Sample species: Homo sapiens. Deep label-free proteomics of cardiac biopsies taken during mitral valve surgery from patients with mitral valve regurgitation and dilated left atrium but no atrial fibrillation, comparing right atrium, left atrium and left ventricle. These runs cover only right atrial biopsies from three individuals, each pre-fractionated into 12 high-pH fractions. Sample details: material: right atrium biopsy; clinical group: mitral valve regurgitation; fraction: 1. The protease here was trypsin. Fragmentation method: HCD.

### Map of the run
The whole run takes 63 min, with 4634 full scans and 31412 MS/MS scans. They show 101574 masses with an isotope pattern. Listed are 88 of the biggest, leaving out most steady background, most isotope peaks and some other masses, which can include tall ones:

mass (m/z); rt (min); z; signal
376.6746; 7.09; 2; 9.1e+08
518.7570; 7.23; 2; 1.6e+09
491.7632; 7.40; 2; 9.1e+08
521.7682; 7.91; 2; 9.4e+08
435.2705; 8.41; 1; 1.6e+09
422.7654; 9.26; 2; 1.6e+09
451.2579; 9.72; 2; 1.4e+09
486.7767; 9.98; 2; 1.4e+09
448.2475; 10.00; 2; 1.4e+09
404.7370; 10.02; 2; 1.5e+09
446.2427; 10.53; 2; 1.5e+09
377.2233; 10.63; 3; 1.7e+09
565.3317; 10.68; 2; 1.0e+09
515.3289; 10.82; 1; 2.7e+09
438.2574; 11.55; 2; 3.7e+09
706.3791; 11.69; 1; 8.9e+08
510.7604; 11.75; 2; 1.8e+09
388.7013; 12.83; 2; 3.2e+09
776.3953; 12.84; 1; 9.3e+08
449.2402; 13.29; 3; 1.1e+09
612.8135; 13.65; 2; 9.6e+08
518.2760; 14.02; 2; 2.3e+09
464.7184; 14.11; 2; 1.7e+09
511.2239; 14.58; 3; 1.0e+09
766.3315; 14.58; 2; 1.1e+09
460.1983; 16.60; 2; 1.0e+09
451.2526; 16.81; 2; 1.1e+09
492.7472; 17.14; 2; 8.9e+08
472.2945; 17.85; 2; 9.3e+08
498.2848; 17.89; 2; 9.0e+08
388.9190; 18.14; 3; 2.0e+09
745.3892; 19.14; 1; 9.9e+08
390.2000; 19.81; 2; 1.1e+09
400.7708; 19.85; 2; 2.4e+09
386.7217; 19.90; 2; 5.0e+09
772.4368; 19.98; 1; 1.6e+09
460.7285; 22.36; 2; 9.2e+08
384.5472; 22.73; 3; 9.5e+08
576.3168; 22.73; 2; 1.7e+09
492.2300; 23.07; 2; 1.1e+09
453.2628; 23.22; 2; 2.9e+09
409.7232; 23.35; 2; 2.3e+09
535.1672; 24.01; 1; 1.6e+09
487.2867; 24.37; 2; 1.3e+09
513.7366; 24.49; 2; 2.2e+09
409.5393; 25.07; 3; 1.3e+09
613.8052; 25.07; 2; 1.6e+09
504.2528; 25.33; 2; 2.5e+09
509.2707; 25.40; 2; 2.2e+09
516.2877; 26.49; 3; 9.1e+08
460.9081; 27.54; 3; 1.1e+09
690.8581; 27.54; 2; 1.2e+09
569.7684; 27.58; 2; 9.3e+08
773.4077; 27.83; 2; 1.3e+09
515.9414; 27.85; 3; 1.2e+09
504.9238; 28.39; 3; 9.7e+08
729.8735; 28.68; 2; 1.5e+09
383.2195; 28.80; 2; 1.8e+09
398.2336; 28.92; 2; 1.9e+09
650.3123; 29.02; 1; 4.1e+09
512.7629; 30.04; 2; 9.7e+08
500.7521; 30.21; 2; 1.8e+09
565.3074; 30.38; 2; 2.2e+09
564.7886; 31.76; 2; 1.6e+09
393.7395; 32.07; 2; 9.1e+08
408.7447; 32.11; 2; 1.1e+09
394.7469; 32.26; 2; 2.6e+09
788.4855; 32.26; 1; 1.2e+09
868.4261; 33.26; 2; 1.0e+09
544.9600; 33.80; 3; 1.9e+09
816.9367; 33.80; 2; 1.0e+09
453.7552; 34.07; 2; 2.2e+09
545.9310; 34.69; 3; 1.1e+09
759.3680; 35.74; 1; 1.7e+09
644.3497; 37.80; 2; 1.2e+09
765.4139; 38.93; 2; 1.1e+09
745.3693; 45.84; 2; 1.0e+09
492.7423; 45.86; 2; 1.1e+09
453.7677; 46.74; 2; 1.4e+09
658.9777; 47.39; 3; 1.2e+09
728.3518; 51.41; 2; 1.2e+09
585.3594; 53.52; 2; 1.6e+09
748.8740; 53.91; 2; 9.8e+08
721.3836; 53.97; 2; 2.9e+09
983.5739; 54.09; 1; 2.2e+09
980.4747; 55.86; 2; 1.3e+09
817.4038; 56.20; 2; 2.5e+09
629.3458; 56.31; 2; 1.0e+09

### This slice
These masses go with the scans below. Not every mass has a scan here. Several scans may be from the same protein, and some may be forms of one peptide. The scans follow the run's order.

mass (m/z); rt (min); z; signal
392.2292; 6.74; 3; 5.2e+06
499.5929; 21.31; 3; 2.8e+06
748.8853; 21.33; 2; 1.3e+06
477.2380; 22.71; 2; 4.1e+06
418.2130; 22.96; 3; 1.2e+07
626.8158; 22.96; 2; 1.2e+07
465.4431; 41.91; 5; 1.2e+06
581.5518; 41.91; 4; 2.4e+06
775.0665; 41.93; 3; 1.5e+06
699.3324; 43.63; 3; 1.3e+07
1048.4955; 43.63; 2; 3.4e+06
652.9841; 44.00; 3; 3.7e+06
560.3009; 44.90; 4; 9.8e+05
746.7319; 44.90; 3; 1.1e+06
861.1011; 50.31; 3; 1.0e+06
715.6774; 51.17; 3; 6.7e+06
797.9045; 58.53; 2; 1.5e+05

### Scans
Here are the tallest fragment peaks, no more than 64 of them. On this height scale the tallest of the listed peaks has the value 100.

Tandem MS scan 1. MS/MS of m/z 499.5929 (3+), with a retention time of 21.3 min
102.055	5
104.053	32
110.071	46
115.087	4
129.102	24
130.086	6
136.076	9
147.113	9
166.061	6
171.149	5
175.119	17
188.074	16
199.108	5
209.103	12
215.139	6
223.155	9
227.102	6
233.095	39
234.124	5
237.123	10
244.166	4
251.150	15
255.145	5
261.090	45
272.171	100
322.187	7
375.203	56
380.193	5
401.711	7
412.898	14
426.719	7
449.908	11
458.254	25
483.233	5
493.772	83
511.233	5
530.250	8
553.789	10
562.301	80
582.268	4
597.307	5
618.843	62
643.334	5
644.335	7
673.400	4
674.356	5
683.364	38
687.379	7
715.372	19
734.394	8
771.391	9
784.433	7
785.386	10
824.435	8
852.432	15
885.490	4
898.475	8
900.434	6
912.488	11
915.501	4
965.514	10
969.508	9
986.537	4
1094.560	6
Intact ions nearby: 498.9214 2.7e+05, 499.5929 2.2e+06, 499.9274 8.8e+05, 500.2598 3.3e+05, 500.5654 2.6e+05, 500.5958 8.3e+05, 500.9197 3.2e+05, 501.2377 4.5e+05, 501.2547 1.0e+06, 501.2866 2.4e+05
Best hit: MELHALSTGREPR [firm]
From: Proteasome subunit beta type-10 (PSMB10, P40306)
Fragment ions: [(175.119, "y1+"), (272.171, "y2+"), (401.711, "y7++"), (915.501, "y8+"), (458.254, "y8++"), (986.537, "y9+"), (493.772, "y9++"), (562.301, "y10++"), (375.203, "y10+++"), (618.843, "y11++"), (412.898, "y11+++"), (683.364, "y12++"), (261.090, "b2+"), (511.233, "b4+"), (582.268, "b5+"), (255.145, "y2-NH3+"), (597.307, "y5-NH3+"), (785.386, "y7-NH3+"), (898.475, "y8-NH3+"), (969.508, "y9-NH3+"), (553.789, "y10-NH3++"), (674.356, "y12-H2O++"), (233.095, "a2+"), (199.108, "EP-CO internal"), (209.103, "HA internal"), (223.155, "LH-CO internal"), (227.102, "EP internal"), (251.150, "LH internal"), (322.187, "LHA internal"), (380.193, "ELH internal"), (102.055, "imm E"), (104.053, "imm M"), (110.071, "imm H")]

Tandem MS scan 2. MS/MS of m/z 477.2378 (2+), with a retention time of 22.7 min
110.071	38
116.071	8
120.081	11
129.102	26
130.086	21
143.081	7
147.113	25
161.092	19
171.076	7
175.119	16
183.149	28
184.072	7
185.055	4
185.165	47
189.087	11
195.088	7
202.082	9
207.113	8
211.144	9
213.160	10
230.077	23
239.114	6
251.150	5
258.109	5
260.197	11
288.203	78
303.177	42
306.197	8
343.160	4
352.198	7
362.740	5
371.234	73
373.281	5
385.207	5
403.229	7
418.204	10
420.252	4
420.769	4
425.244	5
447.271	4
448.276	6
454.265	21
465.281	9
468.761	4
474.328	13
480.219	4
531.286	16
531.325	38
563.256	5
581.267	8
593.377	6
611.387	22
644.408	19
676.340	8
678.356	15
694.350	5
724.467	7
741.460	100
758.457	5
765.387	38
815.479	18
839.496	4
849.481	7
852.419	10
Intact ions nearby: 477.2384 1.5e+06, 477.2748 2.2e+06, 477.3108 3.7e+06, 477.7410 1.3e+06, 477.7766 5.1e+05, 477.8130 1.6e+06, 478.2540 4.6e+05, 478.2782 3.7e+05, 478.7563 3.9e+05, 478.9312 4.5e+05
Best hit: TSSFLDQR [firm]
From: Endothelin-converting enzyme 1 (ECE1, P42892)
Fragment ions: [(175.119, "y1+"), (303.177, "y2+"), (418.204, "y3+"), (531.286, "y4+"), (678.356, "y5+"), (765.387, "y6+"), (852.419, "y7+"), (189.087, "b2+"), (171.076, "b2-H2O+"), (258.109, "b3-H2O+"), (161.092, "a2+"), (120.081, "imm F")]
Likely co-fragmented peptide: NDIHTLLK (2+), giving y1+ 147.113, b2+ 230.077, y2+ 260.197, b3+ 343.160, y3+ 373.281, y4+ 474.328, b4+ 480.219, b5+ 581.267, y5+ 611.387, b6+ 694.350, y6+ 724.467, y7+ 839.496

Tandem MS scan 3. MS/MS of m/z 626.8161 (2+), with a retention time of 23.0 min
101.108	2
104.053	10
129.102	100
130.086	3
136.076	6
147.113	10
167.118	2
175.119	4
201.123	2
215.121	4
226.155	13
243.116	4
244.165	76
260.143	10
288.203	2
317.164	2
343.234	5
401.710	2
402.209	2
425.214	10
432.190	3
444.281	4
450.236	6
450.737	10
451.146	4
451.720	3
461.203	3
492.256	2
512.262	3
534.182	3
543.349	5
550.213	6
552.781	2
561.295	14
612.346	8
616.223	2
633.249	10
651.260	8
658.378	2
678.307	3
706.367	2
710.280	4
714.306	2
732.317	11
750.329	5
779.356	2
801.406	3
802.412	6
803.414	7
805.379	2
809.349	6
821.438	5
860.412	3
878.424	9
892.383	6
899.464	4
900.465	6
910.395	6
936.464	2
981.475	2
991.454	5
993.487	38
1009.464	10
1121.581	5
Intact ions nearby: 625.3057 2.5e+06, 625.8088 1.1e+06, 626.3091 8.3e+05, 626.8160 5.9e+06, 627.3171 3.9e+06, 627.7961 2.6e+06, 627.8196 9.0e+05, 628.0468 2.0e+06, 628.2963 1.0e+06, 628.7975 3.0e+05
Best hit: MKGDYDVTVPK [firm]
From: Neuroblast differentiation-associated protein AHNAK (AHNAK, Q09666)
Fragment ions: [(147.113, "y1+"), (244.165, "y2+"), (343.234, "y3+"), (444.281, "y4+"), (543.349, "y5+"), (658.378, "y6+"), (821.438, "y7+"), (936.464, "y8+"), (993.487, "y9+"), (1121.581, "y10+"), (561.295, "y10++"), (260.143, "b2+"), (317.164, "b3+"), (432.190, "b4+"), (710.280, "b6+"), (809.349, "b7+"), (910.395, "b8+"), (1009.464, "b9+"), (129.102, "y1-H2O+"), (130.086, "y1-NH3+"), (226.155, "y2-H2O+"), (552.781, "y10-NH3++"), (243.116, "b2-NH3+"), (892.383, "b8-H2O+"), (991.454, "b9-H2O+"), (981.475, "a9+"), (201.123, "VT internal"), (451.146, "GDYD internal"), (101.108, "imm K"), (104.053, "imm M"), (136.076, "imm Y")]

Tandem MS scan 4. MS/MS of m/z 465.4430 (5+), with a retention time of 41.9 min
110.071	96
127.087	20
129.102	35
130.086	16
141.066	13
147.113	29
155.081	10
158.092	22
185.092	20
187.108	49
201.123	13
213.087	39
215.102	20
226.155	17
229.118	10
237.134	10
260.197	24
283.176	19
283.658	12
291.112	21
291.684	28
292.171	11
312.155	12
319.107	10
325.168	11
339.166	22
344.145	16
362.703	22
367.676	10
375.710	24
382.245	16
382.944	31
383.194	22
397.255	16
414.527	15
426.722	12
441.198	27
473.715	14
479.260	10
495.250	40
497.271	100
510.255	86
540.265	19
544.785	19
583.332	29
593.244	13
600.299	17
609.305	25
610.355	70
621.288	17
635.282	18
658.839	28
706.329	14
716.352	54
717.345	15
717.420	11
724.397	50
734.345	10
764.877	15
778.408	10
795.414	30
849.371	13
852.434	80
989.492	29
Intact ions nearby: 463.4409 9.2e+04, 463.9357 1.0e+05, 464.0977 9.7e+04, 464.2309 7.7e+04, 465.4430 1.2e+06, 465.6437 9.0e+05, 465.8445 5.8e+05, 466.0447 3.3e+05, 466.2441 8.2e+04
Best hit: GPKVDINAPDVEVHGPDWHLK [firm]
From: Neuroblast differentiation-associated protein AHNAK (AHNAK, Q09666)
Fragment ions: [(147.113, "y1+"), (260.197, "y2+"), (397.255, "y3+"), (583.332, "y4+"), (292.171, "y4++"), (795.414, "y6+"), (852.434, "y7+"), (426.722, "y7++"), (989.492, "y8+"), (495.250, "y8++"), (544.785, "y9++"), (609.305, "y10++"), (658.839, "y11++"), (716.352, "y12++"), (155.081, "b2+"), (283.176, "b3+"), (382.245, "b4+"), (497.271, "b5+"), (610.355, "b6+"), (724.397, "b7+"), (362.703, "b7++"), (129.102, "y1-H2O+"), (130.086, "y1-NH3+"), (283.658, "y4-NH3++"), (600.299, "y10-H2O++"), (479.260, "b5-H2O+"), (778.408, "b8-NH3+"), (127.087, "a2+"), (185.092, "PD-CO internal"), (187.108, "VD-CO internal"), (201.123, "DI-CO internal"), (213.087, "PD internal"), (215.102, "VD internal"), (226.155, "PK internal"), (229.118, "DI internal"), (237.134, "VH internal"), (312.155, "PDV internal"), (344.145, "DVE internal"), (383.194, "APDV internal"), (441.198, "PDVE internal"), (540.265, "PDVEV internal"), (110.071, "imm H")]

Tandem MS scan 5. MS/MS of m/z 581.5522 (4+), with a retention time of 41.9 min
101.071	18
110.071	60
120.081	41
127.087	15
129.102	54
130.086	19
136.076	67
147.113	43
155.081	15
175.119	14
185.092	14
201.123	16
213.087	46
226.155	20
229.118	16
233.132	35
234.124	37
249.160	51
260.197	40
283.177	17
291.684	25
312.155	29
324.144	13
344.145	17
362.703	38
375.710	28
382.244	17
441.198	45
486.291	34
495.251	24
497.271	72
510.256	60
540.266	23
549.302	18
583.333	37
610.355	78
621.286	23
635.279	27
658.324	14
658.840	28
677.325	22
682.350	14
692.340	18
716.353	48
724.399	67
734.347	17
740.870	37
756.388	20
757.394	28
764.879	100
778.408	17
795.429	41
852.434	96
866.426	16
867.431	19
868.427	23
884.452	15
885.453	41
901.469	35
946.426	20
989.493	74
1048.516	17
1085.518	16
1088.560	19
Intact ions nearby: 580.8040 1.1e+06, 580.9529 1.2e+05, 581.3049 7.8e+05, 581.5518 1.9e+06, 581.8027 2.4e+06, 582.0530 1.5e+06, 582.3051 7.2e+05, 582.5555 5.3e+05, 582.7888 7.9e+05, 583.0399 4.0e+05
The same neutral mass as scan 4, at another charge and at about the same time. The peaks in common include scan 4's y1+, y2+, y4+, y7+, y8+, y8++, y11++ and y12++.
Best hit: GPKVDINAPDVEVHGPDWHLK [firm]
From: Neuroblast differentiation-associated protein AHNAK (AHNAK, Q09666)
Fragment ions: [(147.113, "y1+"), (260.197, "y2+"), (583.333, "y4+"), (852.434, "y7+"), (989.493, "y8+"), (495.251, "y8++"), (1088.560, "y9+"), (658.840, "y11++"), (716.353, "y12++"), (155.081, "b2+"), (283.177, "b3+"), (382.244, "b4+"), (497.271, "b5+"), (610.355, "b6+"), (724.399, "b7+"), (362.703, "b7++"), (795.429, "b8+"), (129.102, "y1-H2O+"), (130.086, "y1-NH3+"), (778.408, "b8-NH3+"), (127.087, "a2+"), (185.092, "PD-CO internal"), (201.123, "DI-CO internal"), (213.087, "PD internal"), (226.155, "PK internal"), (229.118, "DI internal"), (312.155, "PDV internal"), (324.144, "WH internal"), (344.145, "DVE internal"), (441.198, "PDVE internal"), (540.266, "PDVEV internal"), (677.325, "PDVEVH internal"), (110.071, "imm H")]

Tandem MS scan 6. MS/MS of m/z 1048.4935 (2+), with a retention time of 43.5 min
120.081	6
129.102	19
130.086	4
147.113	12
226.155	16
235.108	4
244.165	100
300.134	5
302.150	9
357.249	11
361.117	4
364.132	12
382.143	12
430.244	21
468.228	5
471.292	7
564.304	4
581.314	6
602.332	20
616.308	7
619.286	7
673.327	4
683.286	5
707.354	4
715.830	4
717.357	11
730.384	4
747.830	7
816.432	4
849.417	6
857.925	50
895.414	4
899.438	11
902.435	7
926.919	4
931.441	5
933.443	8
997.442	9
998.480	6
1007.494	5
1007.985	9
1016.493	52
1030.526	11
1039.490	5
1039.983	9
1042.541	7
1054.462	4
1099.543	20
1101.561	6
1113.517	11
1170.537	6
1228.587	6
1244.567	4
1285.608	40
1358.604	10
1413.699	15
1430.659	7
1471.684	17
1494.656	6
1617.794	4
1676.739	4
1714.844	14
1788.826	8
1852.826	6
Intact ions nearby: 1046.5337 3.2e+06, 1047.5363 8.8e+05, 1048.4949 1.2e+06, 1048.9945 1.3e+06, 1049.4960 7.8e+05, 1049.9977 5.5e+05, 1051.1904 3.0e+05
Best hit: FSM[+15.9949]PGFKGEGPEVDMNLPK [firm]
From: Neuroblast differentiation-associated protein AHNAK (AHNAK, Q09666)
Fragment ions: [(147.113, "y1+"), (244.165, "y2+"), (357.249, "y3+"), (471.292, "y4+"), (602.332, "y5+"), (717.357, "y6+"), (816.432, "y7+"), (1099.543, "y10+"), (1228.587, "y11+"), (1285.608, "y12+"), (1413.699, "y13+"), (707.354, "y13++"), (1617.794, "y15+"), (1714.844, "y16+"), (857.925, "y16++"), (931.441, "y17++"), (235.108, "b2+"), (382.143, "b3+"), (683.286, "b6+"), (997.442, "b9+"), (1054.462, "b10+"), (1494.656, "b14+"), (747.830, "b14++"), (1852.826, "b17+"), (926.919, "b17++"), (129.102, "y1-H2O+"), (130.086, "y1-NH3+"), (226.155, "y2-H2O+"), (849.417, "y16-NH3++"), (899.438, "y17-CH4SO++"), (364.132, "b3-H2O+"), (619.286, "b6-CH4SO+"), (933.443, "b9-CH4SO+"), (1430.659, "b14-CH4SO+"), (1788.826, "b17-CH4SO+"), (1016.493, "prec-CH4SO++"), (1039.490, "prec-H2O++"), (1039.983, "prec-NH3++"), (302.150, "PGF internal"), (361.117, "DMN internal"), (430.244, "PGFK internal"), (616.308, "PGFKGE internal"), (120.081, "imm F")]

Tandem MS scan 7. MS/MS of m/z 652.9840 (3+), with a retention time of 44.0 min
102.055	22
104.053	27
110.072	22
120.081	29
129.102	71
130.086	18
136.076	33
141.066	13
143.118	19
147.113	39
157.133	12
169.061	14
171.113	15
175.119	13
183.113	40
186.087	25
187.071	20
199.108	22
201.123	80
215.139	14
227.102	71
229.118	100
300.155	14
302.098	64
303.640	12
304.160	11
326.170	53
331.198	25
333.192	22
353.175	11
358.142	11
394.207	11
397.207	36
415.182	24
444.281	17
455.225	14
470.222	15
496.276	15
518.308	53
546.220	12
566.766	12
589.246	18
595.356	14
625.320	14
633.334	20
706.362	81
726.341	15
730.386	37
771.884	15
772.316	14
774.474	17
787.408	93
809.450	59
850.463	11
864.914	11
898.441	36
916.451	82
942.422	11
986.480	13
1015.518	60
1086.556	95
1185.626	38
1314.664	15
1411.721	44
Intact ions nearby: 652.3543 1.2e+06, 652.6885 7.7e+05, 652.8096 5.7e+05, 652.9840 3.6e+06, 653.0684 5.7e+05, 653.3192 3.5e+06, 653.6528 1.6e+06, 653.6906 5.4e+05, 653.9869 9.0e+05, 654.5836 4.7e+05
Best hit: LDADMPEVAVEGPN[+0.9840]GKWK [firm]
From: Neuroblast differentiation-associated protein AHNAK (AHNAK, Q09666)
Fragment ions: [(147.113, "y1+"), (333.192, "y2+"), (518.308, "y4+"), (633.334, "y5+"), (730.386, "y6+"), (787.408, "y7+"), (394.207, "y7++"), (916.451, "y8+"), (1015.518, "y9+"), (1086.556, "y10+"), (1185.626, "y11+"), (1314.664, "y12+"), (1411.721, "y13+"), (706.362, "y13++"), (771.884, "y14++"), (864.914, "y16++"), (229.118, "b2+"), (300.155, "b3+"), (415.182, "b4+"), (546.220, "b5+"), (772.316, "b7+"), (942.422, "b9+"), (129.102, "y1-H2O+"), (130.086, "y1-NH3+"), (898.441, "y8-H2O+"), (201.123, "a2+"), (143.118, "VA-CO internal"), (171.113, "VA internal"), (187.071, "DA internal"), (199.108, "PE-CO internal"), (227.102, "PE internal"), (302.098, "DAD internal"), (326.170, "PEV internal"), (358.142, "MPE internal"), (397.207, "PEVA internal"), (496.276, "PEVAV internal"), (625.320, "PEVAVE internal"), (102.055, "imm E"), (104.053, "imm M")]

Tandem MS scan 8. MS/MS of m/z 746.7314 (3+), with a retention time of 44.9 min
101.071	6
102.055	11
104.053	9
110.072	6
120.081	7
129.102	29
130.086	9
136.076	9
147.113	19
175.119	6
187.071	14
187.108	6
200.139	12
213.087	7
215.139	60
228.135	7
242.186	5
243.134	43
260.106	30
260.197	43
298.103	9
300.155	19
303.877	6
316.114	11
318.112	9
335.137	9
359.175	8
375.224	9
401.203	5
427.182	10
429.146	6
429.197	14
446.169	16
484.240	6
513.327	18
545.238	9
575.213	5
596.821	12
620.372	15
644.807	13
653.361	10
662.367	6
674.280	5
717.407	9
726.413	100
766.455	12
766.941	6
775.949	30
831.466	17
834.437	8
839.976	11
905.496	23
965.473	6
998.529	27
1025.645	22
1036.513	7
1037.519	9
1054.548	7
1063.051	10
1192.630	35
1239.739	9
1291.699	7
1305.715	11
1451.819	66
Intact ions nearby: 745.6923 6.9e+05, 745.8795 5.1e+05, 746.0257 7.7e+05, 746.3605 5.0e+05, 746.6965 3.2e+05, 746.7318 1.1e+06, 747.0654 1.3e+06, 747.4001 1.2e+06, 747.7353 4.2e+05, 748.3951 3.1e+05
Best hit: IEGEMQVPDVDIRGPKVDIK [firm]
From: Neuroblast differentiation-associated protein AHNAK (AHNAK, Q09666)
Fragment ions: [(147.113, "y1+"), (260.197, "y2+"), (375.224, "y3+"), (1025.645, "y9+"), (513.327, "y9++"), (1239.739, "y11+"), (620.372, "y11++"), (1451.819, "y13+"), (726.413, "y13++"), (775.949, "y14++"), (839.976, "y15++"), (905.496, "y16++"), (998.529, "y18++"), (1063.051, "y19++"), (243.134, "b2+"), (300.155, "b3+"), (429.197, "b4+"), (129.102, "y1-H2O+"), (130.086, "y1-NH3+"), (242.186, "y2-H2O+"), (717.407, "y13-H2O++"), (766.941, "y14-H2O++"), (831.466, "y15-NH3++"), (215.139, "a2+"), (401.203, "a4+"), (187.071, "EG internal"), (200.139, "QV-CO internal"), (213.087, "PD internal"), (228.135, "QV internal"), (260.106, "MQ internal"), (298.103, "EGE-H2O internal"), (316.114, "EGE internal"), (318.112, "GEM internal"), (359.175, "MQV internal"), (427.182, "PDVD internal"), (446.169, "GEMQ internal"), (101.071, "imm Q"), (102.055, "imm E"), (104.053, "imm M")]

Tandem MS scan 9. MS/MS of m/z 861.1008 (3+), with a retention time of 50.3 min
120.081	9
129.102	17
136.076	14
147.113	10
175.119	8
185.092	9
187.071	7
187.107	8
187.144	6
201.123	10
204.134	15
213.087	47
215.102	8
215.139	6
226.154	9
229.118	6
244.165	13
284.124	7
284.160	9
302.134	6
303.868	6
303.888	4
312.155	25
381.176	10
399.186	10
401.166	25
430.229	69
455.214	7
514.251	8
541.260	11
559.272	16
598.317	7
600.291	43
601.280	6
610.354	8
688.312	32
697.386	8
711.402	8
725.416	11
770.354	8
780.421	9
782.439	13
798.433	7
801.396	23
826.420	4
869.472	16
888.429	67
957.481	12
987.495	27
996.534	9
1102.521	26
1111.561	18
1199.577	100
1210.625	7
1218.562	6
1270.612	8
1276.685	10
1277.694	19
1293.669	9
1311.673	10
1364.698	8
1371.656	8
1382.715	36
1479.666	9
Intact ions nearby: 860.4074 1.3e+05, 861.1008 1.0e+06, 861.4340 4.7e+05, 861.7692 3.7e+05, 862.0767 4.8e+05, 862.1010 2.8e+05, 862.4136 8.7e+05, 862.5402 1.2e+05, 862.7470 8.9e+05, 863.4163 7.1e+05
Best hit: ADVDISGPKIDVTAPDVSIEEPEGK [firm]
From: Neuroblast differentiation-associated protein AHNAK (AHNAK, Q09666)
Fragment ions: [(147.113, "y1+"), (204.134, "y2+"), (430.229, "y4+"), (559.272, "y5+"), (688.312, "y6+"), (801.396, "y7+"), (888.429, "y8+"), (987.495, "y9+"), (1102.521, "y10+"), (1199.577, "y11+"), (600.291, "y11++"), (1270.612, "y12+"), (1371.656, "y13+"), (187.071, "b2+"), (401.166, "b4+"), (514.251, "b5+"), (601.280, "b6+"), (996.534, "b10+"), (1111.561, "b11+"), (1210.625, "b12+"), (1311.673, "b13+"), (1382.715, "b14+"), (129.102, "y1-H2O+"), (187.107, "y2-NH3+"), (541.260, "y5-H2O+"), (1293.669, "b13-H2O+"), (1364.698, "b14-H2O+"), (185.092, "PD-CO internal"), (201.123, "IS internal"), (213.087, "PD internal"), (215.102, "DV internal"), (226.154, "PK internal"), (229.118, "DI internal"), (284.124, "APD internal"), (302.134, "DVS internal"), (312.155, "PDV internal"), (399.186, "PDVS internal")]

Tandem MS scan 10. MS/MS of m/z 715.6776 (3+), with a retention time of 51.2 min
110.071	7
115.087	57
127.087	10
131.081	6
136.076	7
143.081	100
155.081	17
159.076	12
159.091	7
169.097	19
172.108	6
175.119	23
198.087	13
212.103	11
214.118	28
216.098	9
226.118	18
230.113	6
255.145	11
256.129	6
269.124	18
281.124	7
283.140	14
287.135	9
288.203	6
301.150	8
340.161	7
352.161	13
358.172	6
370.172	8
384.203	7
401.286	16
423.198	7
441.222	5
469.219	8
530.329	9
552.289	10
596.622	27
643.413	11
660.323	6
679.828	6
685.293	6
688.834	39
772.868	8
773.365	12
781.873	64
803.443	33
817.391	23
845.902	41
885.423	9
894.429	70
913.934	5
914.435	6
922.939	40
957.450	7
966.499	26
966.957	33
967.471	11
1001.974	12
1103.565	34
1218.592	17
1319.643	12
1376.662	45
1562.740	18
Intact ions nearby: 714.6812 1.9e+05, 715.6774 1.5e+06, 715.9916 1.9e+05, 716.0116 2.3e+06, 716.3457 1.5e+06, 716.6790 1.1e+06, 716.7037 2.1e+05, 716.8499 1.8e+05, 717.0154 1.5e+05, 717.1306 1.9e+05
Best hit: AAASGPGAWGTDHYC[+57.0215]LELLR [firm]
From: NADH dehydrogenase (ubiquinone) complex I, assembly factor 6 (NDUFAF6, Q330K2)
Fragment ions: [(175.119, "y1+"), (288.203, "y2+"), (401.286, "y3+"), (530.329, "y4+"), (643.413, "y5+"), (803.443, "y6+"), (966.499, "y7+"), (1103.565, "y8+"), (552.289, "y8++"), (1218.592, "y9+"), (1319.643, "y10+"), (660.323, "y10++"), (1376.662, "y11+"), (688.834, "y11++"), (1562.740, "y12+"), (781.873, "y12++"), (817.391, "y13++"), (845.902, "y14++"), (894.429, "y15++"), (922.939, "y16++"), (1001.974, "y18++"), (143.081, "b2+"), (214.118, "b3+"), (301.150, "b4+"), (358.172, "b5+"), (679.828, "y11-H2O++"), (772.868, "y12-H2O++"), (773.365, "y12-NH3++"), (885.423, "y15-H2O++"), (913.934, "y16-H2O++"), (957.450, "y17-H2O++"), (283.140, "b4-H2O+"), (340.161, "b5-H2O+"), (115.087, "a2+"), (127.087, "GP-CO internal"), (131.081, "AS-CO internal"), (155.081, "GP internal"), (159.076, "AS internal"), (198.087, "ASG-H2O internal"), (212.103, "GPG internal"), (216.098, "ASG internal"), (226.118, "PGA internal"), (230.113, "AAS internal"), (287.135, "AASG internal"), (469.219, "PGAWG internal"), (110.071, "imm H"), (136.076, "imm Y"), (159.091, "imm W"), (914.435, "y16-H2O++ 13C")]

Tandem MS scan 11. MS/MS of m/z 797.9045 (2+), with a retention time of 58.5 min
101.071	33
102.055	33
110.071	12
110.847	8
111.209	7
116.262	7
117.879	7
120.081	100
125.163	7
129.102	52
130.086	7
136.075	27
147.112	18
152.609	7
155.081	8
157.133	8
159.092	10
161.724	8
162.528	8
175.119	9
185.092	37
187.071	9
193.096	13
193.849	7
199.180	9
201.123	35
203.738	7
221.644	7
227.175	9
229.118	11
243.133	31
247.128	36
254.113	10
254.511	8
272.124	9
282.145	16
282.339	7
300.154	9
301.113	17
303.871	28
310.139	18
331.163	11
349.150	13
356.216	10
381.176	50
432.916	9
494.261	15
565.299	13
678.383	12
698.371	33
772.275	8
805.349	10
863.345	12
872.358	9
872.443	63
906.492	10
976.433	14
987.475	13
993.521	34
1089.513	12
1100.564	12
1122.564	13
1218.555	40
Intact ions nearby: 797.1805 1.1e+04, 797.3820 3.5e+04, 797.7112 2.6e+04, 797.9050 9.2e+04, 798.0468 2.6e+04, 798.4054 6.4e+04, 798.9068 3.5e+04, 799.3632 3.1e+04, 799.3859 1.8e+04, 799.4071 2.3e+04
Best hit: no peptide assigned

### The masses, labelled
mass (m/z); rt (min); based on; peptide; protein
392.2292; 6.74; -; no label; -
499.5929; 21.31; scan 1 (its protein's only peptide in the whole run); MELHALSTGREPR; PSMB10 (rests on one peptide)
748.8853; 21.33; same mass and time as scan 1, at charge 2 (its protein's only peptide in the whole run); MELHALSTGREPR; PSMB10 (rests on one peptide)
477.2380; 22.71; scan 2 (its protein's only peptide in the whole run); TSSFLDQR; ECE1 (rests on one peptide)
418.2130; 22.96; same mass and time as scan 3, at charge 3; MKGDYDVTVPK; AHNAK
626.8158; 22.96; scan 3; MKGDYDVTVPK; AHNAK
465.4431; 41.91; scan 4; GPKVDINAPDVEVHGPDWHLK; AHNAK
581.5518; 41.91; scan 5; GPKVDINAPDVEVHGPDWHLK; AHNAK
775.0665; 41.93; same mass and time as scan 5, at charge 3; GPKVDINAPDVEVHGPDWHLK; AHNAK
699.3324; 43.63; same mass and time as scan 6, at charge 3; FSM[+15.9949]PGFKGEGPEVDMNLPK; AHNAK
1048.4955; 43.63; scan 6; FSM[+15.9949]PGFKGEGPEVDMNLPK; AHNAK
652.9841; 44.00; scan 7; LDADMPEVAVEGPN[+0.9840]GKWK; AHNAK
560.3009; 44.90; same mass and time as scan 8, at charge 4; IEGEMQVPDVDIRGPKVDIK; AHNAK
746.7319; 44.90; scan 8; IEGEMQVPDVDIRGPKVDIK; AHNAK
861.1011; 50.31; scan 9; ADVDISGPKIDVTAPDVSIEEPEGK; AHNAK
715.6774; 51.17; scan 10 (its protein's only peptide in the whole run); AAASGPGAWGTDHYC[+57.0215]LELLR; NDUFAF6 (rests on one peptide)
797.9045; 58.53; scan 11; no label; -

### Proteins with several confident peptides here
- Scans 3, 4, 5, 6, 7, 8 and 9: 6 peptides of Neuroblast differentiation-associated protein AHNAK (AHNAK, Q09666). These scans cover residues 776-800, 1092-1111, 1465-1475, 1489-1509, 1518-1536 and 2353-2370 of its 5890 residues.